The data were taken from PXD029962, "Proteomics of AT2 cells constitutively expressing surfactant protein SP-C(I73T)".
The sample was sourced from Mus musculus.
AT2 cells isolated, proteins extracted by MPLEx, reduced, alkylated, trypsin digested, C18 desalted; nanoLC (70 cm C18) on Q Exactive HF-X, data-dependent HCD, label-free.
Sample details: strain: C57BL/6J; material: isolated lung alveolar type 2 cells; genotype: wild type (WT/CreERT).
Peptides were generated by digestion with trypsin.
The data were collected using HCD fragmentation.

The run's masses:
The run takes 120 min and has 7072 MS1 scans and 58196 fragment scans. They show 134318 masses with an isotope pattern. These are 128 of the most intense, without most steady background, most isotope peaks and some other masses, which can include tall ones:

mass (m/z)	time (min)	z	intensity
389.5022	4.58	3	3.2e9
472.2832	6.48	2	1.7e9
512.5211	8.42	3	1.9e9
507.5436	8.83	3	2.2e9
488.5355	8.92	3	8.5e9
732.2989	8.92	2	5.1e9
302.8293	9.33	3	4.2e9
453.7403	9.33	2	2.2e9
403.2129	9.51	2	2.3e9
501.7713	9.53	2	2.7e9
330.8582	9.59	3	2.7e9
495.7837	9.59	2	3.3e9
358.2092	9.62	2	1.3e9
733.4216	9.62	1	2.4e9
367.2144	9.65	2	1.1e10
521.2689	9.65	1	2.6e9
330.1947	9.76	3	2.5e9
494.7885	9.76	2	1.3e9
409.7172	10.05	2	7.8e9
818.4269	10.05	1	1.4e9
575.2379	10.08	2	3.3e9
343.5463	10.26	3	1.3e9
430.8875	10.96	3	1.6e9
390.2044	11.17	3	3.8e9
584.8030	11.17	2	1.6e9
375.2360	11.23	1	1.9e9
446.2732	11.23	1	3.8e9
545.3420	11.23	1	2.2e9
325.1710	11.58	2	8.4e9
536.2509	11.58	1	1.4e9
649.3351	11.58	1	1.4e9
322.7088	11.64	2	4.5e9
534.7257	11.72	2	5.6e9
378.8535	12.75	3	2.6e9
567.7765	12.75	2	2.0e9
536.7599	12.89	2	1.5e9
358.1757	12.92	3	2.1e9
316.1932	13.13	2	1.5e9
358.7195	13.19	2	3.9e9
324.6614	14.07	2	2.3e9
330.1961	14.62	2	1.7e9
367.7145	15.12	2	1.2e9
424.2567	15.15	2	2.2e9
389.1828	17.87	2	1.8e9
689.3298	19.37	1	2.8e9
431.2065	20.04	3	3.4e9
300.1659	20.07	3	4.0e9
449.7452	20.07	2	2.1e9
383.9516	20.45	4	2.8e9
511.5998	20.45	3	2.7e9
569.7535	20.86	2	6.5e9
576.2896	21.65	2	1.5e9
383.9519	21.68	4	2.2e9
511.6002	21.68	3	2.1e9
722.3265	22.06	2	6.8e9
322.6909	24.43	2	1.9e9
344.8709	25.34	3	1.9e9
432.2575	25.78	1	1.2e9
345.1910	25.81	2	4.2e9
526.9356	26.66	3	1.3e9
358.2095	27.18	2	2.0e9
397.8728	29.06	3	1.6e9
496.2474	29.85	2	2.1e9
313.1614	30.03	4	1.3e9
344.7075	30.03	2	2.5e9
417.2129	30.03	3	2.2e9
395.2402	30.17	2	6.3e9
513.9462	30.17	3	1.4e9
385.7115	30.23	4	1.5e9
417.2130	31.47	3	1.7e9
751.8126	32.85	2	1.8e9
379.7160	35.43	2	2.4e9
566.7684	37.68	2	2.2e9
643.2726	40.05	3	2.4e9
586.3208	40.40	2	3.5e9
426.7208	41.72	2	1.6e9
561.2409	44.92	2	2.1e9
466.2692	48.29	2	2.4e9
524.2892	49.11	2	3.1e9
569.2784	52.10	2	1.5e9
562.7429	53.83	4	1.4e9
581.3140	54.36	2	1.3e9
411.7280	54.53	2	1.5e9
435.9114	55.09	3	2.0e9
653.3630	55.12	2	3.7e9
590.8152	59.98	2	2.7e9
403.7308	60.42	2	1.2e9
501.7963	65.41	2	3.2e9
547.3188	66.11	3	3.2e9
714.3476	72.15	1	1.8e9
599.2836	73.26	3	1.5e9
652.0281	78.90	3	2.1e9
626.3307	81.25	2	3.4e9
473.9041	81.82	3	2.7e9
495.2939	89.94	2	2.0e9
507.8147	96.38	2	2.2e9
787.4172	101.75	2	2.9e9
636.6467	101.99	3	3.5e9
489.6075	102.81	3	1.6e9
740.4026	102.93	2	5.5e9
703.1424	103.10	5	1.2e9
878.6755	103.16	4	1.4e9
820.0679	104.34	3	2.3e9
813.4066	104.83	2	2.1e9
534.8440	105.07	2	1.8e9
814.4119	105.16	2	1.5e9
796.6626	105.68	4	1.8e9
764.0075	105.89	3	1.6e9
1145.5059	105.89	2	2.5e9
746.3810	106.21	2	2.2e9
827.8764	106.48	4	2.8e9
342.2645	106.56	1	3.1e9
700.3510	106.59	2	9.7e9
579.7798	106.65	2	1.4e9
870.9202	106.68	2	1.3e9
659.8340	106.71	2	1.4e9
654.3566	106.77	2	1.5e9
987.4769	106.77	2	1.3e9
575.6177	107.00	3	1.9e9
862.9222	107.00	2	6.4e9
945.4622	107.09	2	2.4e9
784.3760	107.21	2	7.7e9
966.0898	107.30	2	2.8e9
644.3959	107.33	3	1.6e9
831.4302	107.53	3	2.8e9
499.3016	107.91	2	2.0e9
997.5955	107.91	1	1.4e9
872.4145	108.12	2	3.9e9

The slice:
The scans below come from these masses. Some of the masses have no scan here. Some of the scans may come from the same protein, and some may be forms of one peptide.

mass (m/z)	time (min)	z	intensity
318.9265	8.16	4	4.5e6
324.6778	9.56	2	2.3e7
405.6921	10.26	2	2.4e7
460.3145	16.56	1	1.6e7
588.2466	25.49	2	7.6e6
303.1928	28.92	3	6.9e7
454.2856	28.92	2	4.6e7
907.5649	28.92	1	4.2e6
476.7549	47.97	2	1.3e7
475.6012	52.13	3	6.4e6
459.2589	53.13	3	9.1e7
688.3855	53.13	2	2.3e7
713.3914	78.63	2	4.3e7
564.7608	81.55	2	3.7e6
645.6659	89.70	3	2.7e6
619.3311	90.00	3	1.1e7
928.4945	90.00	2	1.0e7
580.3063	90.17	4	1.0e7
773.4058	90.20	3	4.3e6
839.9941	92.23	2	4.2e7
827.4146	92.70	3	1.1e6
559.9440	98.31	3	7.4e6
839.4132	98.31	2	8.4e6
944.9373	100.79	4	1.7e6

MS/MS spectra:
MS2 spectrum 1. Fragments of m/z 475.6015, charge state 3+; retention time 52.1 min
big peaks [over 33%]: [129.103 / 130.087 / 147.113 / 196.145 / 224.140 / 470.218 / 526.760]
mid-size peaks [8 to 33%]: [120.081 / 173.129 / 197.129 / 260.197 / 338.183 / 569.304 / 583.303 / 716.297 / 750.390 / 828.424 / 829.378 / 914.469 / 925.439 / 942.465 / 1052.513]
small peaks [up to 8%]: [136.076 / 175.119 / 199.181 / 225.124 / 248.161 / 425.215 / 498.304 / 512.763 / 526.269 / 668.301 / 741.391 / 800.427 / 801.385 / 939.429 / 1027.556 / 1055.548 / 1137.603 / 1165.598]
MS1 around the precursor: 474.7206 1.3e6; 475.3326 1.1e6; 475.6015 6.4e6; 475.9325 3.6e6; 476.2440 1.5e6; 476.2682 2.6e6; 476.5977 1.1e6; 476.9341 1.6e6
Proposed sequence: QLNSGADRD(-18.01)LLIK - very weak; QLNSGAD(-18.01)RDLLIK - very weak; QLNS(-18.01)GADRDLLIK - very weak
Identified fragments (top candidate): y1 at 147.11 | y2 at 260.20 | b9 at 939.43 | b9++ at 470.22 | b10 at 1052.51 | b10++ at 526.76 | b11 at 1165.60 | b11++ at 583.30 | y1-H2O at 129.10 | y1-NH3 at 130.09 | b2-H2O at 224.14 | b2-NH3 at 225.12 | b3-H2O at 338.18 | b4-H2O at 425.22 | b7-H2O at 668.30 | a11 at 1137.60

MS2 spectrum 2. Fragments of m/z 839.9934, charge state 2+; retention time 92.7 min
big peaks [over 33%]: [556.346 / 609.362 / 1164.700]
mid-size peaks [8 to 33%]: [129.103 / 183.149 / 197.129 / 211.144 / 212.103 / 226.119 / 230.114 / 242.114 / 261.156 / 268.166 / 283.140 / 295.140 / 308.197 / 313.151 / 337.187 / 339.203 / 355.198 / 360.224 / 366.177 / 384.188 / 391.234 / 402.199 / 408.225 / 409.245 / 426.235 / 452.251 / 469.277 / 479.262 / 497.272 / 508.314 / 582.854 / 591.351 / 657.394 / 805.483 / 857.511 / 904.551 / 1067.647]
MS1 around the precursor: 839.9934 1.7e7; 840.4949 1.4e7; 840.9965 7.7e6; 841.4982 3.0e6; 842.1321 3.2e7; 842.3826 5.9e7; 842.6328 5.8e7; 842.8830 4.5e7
Proposed sequence: AASATLPPITVTPVVNK - very strong
Identified fragments: y2 at 261.16 | y3 at 360.22 | y5 at 556.35 | y6 at 657.39 | y8 at 857.51 | y10 at 1067.65 | y11 at 1164.70 | y11++ at 582.85 | b3 at 230.11 | b5 at 402.20 | y1-H2O at 129.10 | b3-H2O at 212.10 | b4-H2O at 283.14 | b5-H2O at 384.19 | b6-H2O at 497.27 | internal LP-CO at 183.15 | internal PV at 197.13 | internal LP at 211.14 | internal LPP at 308.20 | internal TLPP at 409.25 | internal PPITV at 508.31 | internal PPITVT at 609.36

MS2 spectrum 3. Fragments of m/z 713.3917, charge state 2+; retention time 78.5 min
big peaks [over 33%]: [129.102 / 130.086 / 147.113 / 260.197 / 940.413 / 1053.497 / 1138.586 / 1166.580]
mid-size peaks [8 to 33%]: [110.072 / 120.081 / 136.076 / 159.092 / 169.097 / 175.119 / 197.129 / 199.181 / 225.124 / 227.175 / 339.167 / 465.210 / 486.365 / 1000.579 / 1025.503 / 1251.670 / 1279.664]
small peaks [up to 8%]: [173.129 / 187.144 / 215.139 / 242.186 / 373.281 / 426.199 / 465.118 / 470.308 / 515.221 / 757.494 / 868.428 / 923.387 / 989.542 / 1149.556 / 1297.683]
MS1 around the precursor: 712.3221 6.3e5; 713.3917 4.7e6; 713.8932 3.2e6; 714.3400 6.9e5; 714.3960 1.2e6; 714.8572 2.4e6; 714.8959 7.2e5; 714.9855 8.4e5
Proposed sequence: (-17.03)-QLNSGADRDLLIK - very strong
Identified fragments: y1 at 147.11 | y2 at 260.20 | y3 at 373.28 | y4 at 486.37 | y6 at 757.49 | y9 at 1000.58 | b2 at 225.12 | b3 at 339.17 | b4 at 426.20 | b9 at 940.41 | b10 at 1053.50 | b11 at 1166.58 | b12 at 1279.66 | y1-H2O at 129.10 | y1-NH3 at 130.09 | y2-H2O at 242.19 | b5-H2O at 465.21 | b9-NH3 at 923.39 | b11-NH3 at 1149.56 | a2 at 197.13 | a10 at 1025.50 | a11 at 1138.59 | a12 at 1251.67 | internal LL-CO at 199.18 | internal LL at 227.18

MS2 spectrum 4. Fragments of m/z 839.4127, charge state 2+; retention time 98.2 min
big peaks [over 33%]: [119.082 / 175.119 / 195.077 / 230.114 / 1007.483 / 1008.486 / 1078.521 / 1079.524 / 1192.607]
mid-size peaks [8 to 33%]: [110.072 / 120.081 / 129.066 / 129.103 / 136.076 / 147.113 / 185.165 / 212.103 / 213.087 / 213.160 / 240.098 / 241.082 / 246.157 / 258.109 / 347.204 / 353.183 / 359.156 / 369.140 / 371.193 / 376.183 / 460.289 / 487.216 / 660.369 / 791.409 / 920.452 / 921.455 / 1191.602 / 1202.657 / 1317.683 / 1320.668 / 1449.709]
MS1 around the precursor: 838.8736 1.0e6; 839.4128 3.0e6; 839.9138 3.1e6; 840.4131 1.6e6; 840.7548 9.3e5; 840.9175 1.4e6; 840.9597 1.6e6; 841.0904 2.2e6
Proposed sequence: TQEQLASEMAELTAR - very strong
Identified fragments: y1 at 175.12 | y2 at 246.16 | y3 at 347.20 | y4 at 460.29 | y6 at 660.37 | y7 at 791.41 | y8 at 920.45 | y9 at 1007.48 | y10 at 1078.52 | y11 at 1191.60 | b2 at 230.11 | b3 at 359.16 | b4 at 487.22 | b2-H2O at 212.10 | b2-NH3 at 213.09 | internal QE-H2O at 240.10 | internal QE at 258.11 | internal EQL-H2O at 353.18 | internal EQL at 371.19

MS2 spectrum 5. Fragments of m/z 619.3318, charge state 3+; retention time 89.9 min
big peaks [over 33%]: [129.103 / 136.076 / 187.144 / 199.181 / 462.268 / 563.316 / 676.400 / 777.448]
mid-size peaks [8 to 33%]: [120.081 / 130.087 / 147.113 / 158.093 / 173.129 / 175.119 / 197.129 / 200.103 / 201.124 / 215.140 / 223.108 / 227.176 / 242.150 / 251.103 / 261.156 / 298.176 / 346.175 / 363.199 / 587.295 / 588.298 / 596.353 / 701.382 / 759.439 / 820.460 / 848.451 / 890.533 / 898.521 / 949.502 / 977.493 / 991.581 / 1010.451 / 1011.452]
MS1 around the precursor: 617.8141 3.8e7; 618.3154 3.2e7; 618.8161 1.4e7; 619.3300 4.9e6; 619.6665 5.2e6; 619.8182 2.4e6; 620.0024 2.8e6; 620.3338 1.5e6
Proposed sequence: YSIQASSQTLTLTVTSR - very strong
Identified fragments: y1 at 175.12 | y3 at 363.20 | y4 at 462.27 | y5 at 563.32 | y6 at 676.40 | y7 at 777.45 | y8 at 890.53 | y9 at 991.58 | b2 at 251.10 | y1-NH3 at 158.09 | y7-H2O at 759.44 | b3-H2O at 346.18 | a2 at 223.11 | internal SI-CO at 173.13 | internal TL-CO at 187.14 | internal TL-H2O at 197.13 | internal QA at 200.10 | internal SI at 201.12 | internal TL at 215.14 | internal IQ at 242.15 | Y immonium at 136.08

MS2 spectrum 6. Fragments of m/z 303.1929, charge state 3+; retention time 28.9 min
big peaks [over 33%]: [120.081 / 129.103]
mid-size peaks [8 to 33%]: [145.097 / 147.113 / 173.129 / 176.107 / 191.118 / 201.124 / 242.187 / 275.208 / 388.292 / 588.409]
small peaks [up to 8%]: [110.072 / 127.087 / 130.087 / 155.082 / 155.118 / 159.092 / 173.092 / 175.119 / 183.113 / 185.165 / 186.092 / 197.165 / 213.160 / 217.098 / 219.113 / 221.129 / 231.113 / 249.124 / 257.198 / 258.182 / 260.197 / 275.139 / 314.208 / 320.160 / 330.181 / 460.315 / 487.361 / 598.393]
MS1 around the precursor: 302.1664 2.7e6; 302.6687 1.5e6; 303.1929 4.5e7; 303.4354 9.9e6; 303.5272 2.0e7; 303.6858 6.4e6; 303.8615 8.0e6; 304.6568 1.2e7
Proposed sequence: TAFTVIKK - very strong
Identified fragments: y1 at 147.11 | y2 at 275.21 | y3 at 388.29 | y4 at 487.36 | y5 at 588.41 | b2 at 173.09 | b3 at 320.16 | y1-H2O at 129.10 | y1-NH3 at 130.09 | y2-H2O at 257.20 | y2-NH3 at 258.18 | b2-H2O at 155.08 | a2 at 145.10 | internal TV-CO at 173.13 | internal TV-H2O at 183.11 | internal VI-CO at 185.17 | internal AF-CO at 191.12 | internal TV at 201.12 | internal VI at 213.16 | internal AF at 219.11 | internal FT-CO at 221.13 | internal FT-H2O at 231.11 | internal IK at 242.19 | internal FT at 249.12 | internal TVI at 314.21 | F immonium at 120.08

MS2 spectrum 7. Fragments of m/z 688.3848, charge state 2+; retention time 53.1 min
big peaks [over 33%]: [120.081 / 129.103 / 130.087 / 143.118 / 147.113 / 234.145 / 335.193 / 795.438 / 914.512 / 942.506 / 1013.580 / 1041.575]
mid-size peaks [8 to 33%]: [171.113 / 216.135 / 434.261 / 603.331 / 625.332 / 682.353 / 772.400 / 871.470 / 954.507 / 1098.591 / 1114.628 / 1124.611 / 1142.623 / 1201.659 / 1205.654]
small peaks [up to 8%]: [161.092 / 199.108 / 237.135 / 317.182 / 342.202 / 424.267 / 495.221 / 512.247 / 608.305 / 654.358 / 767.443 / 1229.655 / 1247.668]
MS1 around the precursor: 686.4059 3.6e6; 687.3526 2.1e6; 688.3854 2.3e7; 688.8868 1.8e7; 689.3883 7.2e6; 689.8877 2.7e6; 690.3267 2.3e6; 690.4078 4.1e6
Proposed sequence: AVPREELFVTSK - very strong
Identified fragments: y1 at 147.11 | y2 at 234.15 | y3 at 335.19 | y4 at 434.26 | y10 at 1205.65 | y10++ at 603.33 | b2 at 171.11 | b4 at 424.27 | b6 at 682.35 | b7 at 795.44 | b8 at 942.51 | b9 at 1041.58 | b10 at 1142.62 | b11 at 1229.66 | y1-H2O at 129.10 | y1-NH3 at 130.09 | y2-H2O at 216.14 | y3-H2O at 317.18 | b10-H2O at 1124.61 | a2 at 143.12 | a6 at 654.36 | a7 at 767.44 | a8 at 914.51 | a9 at 1013.58 | a10 at 1114.63 | a11 at 1201.66 | internal PREE at 512.25 | internal PREEL at 625.33 | internal PREELF at 772.40 | F immonium at 120.08

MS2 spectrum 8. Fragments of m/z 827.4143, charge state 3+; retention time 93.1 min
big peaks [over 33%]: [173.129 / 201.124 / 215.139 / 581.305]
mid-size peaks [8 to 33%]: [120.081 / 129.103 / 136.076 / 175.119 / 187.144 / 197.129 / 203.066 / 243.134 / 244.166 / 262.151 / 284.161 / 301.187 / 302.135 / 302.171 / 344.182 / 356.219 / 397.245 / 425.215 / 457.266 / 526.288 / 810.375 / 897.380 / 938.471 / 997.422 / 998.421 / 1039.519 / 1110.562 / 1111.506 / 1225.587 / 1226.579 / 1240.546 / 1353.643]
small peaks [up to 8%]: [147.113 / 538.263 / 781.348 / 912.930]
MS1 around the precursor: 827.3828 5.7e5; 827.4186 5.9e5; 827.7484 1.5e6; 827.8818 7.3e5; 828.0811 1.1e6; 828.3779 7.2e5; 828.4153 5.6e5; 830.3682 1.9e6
Proposed sequence: TVTLELLDNGAGADATKNDGVYSR - very strong
Identified fragments: y1 at 175.12 | y2 at 262.15 | y3 at 425.22 | y5 at 581.31 | y7 at 810.38 | y8 at 938.47 | y9 at 1039.52 | y10 at 1110.56 | y11 at 1225.59 | y13 at 1353.64 | b2 at 201.12 | b3 at 302.17 | b3-H2O at 284.16 | b4-H2O at 397.25 | b5-H2O at 526.29 | a2 at 173.13 | internal TL-CO at 187.14 | internal TL-H2O at 197.13 | internal TL at 215.14 | internal LE at 243.13 | internal ATK at 301.19 | internal TLE at 344.18 | internal LEL at 356.22 | internal TLEL at 457.27 | Y immonium at 136.08

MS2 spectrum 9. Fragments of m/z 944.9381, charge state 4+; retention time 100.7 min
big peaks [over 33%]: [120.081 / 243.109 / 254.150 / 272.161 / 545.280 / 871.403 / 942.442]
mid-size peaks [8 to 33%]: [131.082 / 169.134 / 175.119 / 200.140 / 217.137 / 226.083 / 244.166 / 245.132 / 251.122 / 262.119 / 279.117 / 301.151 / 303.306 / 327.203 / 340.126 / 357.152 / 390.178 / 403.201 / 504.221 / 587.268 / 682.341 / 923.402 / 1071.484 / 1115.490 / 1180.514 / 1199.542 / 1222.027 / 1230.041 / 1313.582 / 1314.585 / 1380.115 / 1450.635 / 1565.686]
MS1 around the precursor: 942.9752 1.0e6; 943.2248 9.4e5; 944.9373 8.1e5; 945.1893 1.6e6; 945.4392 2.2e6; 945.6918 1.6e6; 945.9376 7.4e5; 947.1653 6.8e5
Proposed sequence: ASIMFNQNINSVVEFC(+57.02)TEKNHNQEAPNDQNQR - strong
Identified fragments: y1 at 175.12 | y4 at 545.28 | y7 at 871.40 | y8 at 942.44 | y9 at 1071.48 | y10 at 1199.54 | y11 at 1313.58 | y12 at 1450.64 | y18++ at 1115.49 | b3 at 272.16 | b4 at 403.20 | b3-H2O at 254.15 | a2 at 131.08 | a3 at 244.17 | internal IM-CO at 217.14 | internal NQ at 243.11 | internal IM at 245.13 | internal MF-CO at 251.12 | internal FN at 262.12 | internal MF at 279.12 | internal NSV at 301.15 | internal NQN at 357.15 | internal FNQ at 390.18 | internal FNQN at 504.22 | F immonium at 120.08 | y11 isotope at 1314.59

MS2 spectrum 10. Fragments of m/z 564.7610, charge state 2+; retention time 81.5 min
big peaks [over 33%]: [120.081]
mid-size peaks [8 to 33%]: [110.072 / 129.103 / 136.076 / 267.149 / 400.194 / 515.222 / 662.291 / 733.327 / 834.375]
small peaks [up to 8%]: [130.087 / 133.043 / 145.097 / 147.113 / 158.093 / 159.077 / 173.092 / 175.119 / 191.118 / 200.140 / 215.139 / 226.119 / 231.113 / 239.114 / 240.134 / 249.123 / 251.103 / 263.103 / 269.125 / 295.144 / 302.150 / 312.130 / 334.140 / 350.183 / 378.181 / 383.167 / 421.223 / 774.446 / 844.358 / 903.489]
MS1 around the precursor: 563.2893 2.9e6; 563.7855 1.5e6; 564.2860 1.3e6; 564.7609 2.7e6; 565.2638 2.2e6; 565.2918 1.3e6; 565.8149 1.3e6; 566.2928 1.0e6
Proposed sequence: FFTAFDAN(-17.03)GR - moderate
Identified fragments: y1 at 175.12 | y4 at 400.19 | y5 at 515.22 | y6 at 662.29 | y7 at 733.33 | y8 at 834.38 | b2 at 295.14 | y1-NH3 at 158.09 | y3-NH3 at 312.13 | y4-NH3 at 383.17 | b3-H2O at 378.18 | a2 at 267.15 | internal TA-CO at 145.10 | internal TA at 173.09 | internal FT-H2O at 231.11 | internal FT at 249.12 | internal FD at 263.10 | internal AFD at 334.14 | F immonium at 120.08

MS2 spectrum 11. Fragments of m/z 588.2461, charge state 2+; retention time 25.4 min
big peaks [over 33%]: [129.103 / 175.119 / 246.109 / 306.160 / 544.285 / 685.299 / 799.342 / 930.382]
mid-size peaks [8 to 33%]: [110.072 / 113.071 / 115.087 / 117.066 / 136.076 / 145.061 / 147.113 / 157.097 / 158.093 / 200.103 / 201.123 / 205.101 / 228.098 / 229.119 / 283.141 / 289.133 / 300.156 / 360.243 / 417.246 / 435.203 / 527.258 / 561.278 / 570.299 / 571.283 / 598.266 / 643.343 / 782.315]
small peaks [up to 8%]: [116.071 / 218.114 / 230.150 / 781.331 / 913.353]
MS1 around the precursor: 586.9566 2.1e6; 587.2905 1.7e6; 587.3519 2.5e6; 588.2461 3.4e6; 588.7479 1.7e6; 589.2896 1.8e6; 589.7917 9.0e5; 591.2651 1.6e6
Proposed sequence: SGTMNSYEMR - very strong
Identified fragments: y1 at 175.12 | y2 at 306.16 | y3 at 435.20 | y4 at 598.27 | y5 at 685.30 | y6 at 799.34 | y7 at 930.38 | b2 at 145.06 | b3 at 246.11 | y1-NH3 at 158.09 | y2-NH3 at 289.13 | y6-H2O at 781.33 | y6-NH3 at 782.32 | y7-NH3 at 913.35 | b3-H2O at 228.10 | a2 at 117.07 | a3 at 218.11 | Y immonium at 136.08

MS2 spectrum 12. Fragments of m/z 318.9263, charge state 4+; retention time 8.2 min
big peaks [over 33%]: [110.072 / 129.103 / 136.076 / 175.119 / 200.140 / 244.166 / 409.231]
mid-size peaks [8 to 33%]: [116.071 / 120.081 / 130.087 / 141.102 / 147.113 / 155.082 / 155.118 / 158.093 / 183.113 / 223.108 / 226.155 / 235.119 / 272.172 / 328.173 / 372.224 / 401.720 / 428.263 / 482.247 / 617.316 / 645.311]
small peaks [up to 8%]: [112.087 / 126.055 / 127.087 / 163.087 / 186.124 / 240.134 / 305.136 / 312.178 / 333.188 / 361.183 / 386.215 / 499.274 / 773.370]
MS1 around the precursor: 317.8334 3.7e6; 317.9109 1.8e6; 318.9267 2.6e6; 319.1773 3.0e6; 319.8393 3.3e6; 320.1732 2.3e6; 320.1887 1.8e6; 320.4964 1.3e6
Proposed sequence: GKGNRPGYAGAPK - strong
Identified fragments: y1 at 147.11 | y2 at 244.17 | y4 at 372.22 | b2 at 186.12 | y1-H2O at 129.10 | y1-NH3 at 130.09 | y2-H2O at 226.16 | internal GNR at 328.17 | R-NH3 immonium at 112.09 | Y immonium at 136.08

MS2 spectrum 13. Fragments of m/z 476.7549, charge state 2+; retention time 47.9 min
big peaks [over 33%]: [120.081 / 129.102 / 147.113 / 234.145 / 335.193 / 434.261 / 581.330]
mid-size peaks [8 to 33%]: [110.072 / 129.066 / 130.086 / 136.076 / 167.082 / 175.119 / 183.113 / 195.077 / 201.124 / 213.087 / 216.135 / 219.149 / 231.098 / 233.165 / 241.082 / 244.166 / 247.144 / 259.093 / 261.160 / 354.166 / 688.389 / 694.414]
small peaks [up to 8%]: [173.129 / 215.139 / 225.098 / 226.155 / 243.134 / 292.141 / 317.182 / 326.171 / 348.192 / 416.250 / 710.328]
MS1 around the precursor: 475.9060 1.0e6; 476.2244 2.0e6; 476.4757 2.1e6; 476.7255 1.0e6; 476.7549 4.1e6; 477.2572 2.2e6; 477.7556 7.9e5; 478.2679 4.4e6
Compared with scan 7, this peptide measures about 423.26 Da lighter. Recurring here: that scan's y1, y2, y3 and y4. Shifted by that mass: scan 7's b6 to 259.09 (b2 here).
Proposed sequence: EELFVTSK - very strong
Identified fragments: y1 at 147.11 | y2 at 234.15 | y3 at 335.19 | y4 at 434.26 | y5 at 581.33 | y6 at 694.41 | b2 at 259.09 | y1-H2O at 129.10 | y1-NH3 at 130.09 | y2-H2O at 216.14 | y3-H2O at 317.18 | y4-H2O at 416.25 | b2-H2O at 241.08 | b3-H2O at 354.17 | a2 at 231.10 | internal VT-CO at 173.13 | internal VT-H2O at 183.11 | internal VT at 201.12 | internal EL-CO at 215.14 | internal FV-CO at 219.15 | internal LF-CO at 233.17 | internal EL at 243.13 | internal FV at 247.14 | internal LF at 261.16 | internal FVT at 348.19 | F immonium at 120.08

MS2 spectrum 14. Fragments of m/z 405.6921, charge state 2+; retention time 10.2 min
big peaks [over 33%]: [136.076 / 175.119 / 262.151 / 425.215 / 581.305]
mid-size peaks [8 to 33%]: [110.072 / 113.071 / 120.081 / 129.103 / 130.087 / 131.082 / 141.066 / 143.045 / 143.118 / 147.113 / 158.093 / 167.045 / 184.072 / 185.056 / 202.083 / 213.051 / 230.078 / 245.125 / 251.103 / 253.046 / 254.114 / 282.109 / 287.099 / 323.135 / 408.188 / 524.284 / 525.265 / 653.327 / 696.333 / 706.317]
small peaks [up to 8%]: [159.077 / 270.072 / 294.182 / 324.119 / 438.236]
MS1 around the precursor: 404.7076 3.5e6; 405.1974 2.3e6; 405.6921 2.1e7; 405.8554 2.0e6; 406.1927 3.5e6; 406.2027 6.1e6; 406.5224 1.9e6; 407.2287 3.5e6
Against scan 8, the neutral mass is about 1669.85 Da lighter. Shared peaks include that scan's y1, y2, y3 and y5.
Proposed sequence: NDGVYSR - very strong
Identified fragments: y1 at 175.12 | y2 at 262.15 | y3 at 425.22 | y4 at 524.28 | y5 at 581.31 | y6 at 696.33 | b2 at 230.08 | b3 at 287.10 | y1-NH3 at 158.09 | y2-NH3 at 245.13 | y3-NH3 at 408.19 | b2-NH3 at 213.05 | b3-NH3 at 270.07 | a2 at 202.08 | internal YS at 251.10 | Y immonium at 136.08

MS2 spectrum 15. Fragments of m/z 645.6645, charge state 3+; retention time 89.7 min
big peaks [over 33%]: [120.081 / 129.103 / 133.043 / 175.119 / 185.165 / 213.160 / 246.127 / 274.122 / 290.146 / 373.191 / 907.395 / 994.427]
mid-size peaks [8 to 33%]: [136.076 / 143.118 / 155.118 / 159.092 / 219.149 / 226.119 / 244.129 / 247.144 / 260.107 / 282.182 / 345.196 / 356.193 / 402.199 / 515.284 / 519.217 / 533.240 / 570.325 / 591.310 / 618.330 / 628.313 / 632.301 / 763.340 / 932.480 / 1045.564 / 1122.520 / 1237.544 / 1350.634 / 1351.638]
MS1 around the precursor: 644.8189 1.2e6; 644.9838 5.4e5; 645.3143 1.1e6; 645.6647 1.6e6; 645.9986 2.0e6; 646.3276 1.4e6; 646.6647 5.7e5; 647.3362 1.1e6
Proposed sequence: IVC(+57.02)LVLDKSGSMLNDDR - very strong
Identified fragments: y1 at 175.12 | y2 at 290.15 | y4 at 519.22 | y5 at 632.30 | y6 at 763.34 | y8 at 907.40 | y9 at 994.43 | y10 at 1122.52 | y11 at 1237.54 | y12 at 1350.63 | b2 at 213.16 | b3 at 373.19 | a2 at 185.17 | a3 at 345.20 | internal DK at 244.13 | internal C(+57.02)L-CO at 246.13 | internal VC(+57.02) at 260.11 | internal C(+57.02)L at 274.12 | C(cam) immonium at 133.04 | y12 isotope at 1351.64

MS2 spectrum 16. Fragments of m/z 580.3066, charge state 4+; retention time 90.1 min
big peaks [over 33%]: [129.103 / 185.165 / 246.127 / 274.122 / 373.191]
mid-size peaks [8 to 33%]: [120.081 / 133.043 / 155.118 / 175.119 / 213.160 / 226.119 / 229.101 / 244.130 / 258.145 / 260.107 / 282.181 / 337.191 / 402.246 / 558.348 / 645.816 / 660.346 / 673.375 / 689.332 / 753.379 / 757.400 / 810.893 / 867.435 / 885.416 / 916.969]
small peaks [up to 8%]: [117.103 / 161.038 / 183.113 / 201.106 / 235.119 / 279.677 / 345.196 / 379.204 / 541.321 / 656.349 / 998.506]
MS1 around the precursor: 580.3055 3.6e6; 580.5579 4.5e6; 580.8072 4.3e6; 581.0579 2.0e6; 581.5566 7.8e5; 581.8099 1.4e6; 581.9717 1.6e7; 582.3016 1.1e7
Against scan 15, the neutral mass is about 383.23 Da heavier. Shared peaks include scan 15's b2, b3 and y1. Moved by the same mass: that scan's y2 to 673.38 (y5 here).
Proposed sequence: IVC(+57.02)LVLDKSGSMLNDDRLNR - very strong
Identified fragments: y1 at 175.12 | y3 at 402.25 | y4 at 558.35 | y4++ at 279.68 | y5 at 673.38 | y5++ at 337.19 | y11++ at 645.82 | y12++ at 689.33 | y13++ at 753.38 | y14++ at 810.89 | y15++ at 867.44 | y16++ at 916.97 | b2 at 213.16 | b3 at 373.19 | y4-NH3 at 541.32 | y5-NH3 at 656.35 | y7-NH3 at 885.42 | y8-NH3 at 998.51 | a2 at 185.17 | a3 at 345.20 | internal DK at 244.13 | internal C(+57.02)L-CO at 246.13 | internal VC(+57.02) at 260.11 | internal C(+57.02)L at 274.12 | C(cam) immonium at 133.04

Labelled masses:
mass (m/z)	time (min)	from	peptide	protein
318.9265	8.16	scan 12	GKGNRPGYAGAPK	Ssb
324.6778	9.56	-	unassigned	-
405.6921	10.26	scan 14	NDGVYSR	Clca1
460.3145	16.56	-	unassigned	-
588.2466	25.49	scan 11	SGTMNSYEMR	Capn2
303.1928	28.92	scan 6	TAFTVIKK	Clca1
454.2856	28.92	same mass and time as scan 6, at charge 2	TAFTVIKK	Clca1
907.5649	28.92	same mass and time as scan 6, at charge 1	TAFTVIKK	Clca1
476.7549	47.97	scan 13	EELFVTSK	Akr1a1
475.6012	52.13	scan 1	QLNSGADRD(-18.01)LLIK (site uncertain)	Clca1
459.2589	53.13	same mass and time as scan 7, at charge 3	AVPREELFVTSK	Akr1a1
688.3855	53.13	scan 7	AVPREELFVTSK	Akr1a1
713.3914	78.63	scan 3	(-17.03)-QLNSGADRDLLIK	Clca1
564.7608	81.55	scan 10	FFTAFDAN(-17.03)GR (uncertain)	Clca1, if the peptide is right
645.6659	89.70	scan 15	IVC(+57.02)LVLDKSGSMLNDDR	Clca1
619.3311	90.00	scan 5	YSIQASSQTLTLTVTSR	Clca1
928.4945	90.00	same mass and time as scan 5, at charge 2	YSIQASSQTLTLTVTSR	Clca1
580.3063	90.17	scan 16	IVC(+57.02)LVLDKSGSMLNDDRLNR	Clca1
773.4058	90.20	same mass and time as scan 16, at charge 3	IVC(+57.02)LVLDKSGSMLNDDRLNR	Clca1
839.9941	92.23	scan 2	AASATLPPITVTPVVNK	Clca1
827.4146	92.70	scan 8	TVTLELLDNGAGADATKNDGVYSR	Clca1
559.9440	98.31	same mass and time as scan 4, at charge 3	TQEQLASEMAELTAR	Msn
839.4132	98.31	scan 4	TQEQLASEMAELTAR	Msn
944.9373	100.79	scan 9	ASIMFNQNINSVVEFC(+57.02)TEKNHNQEAPNDQNQR	Clca1

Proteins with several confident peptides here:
- Scans 1, 2, 3, 5, 6, 8, 9, 14, 15 and 16: 9 peptides of Calcium-activated chloride channel regulator 1 (Clca1, Q9D7Z6). These scans cover residues 236-267, 307-326, 362-374, 392-399, 567-600 and 638-661 of its 913 residues. Scan 10 may belong here too.
- Scans 7 and 13: 2 peptides of Aldo-keto reductase family 1 member A1 (Akr1a1, Q9JII6). These scans cover residues 69-80 of its 325 residues.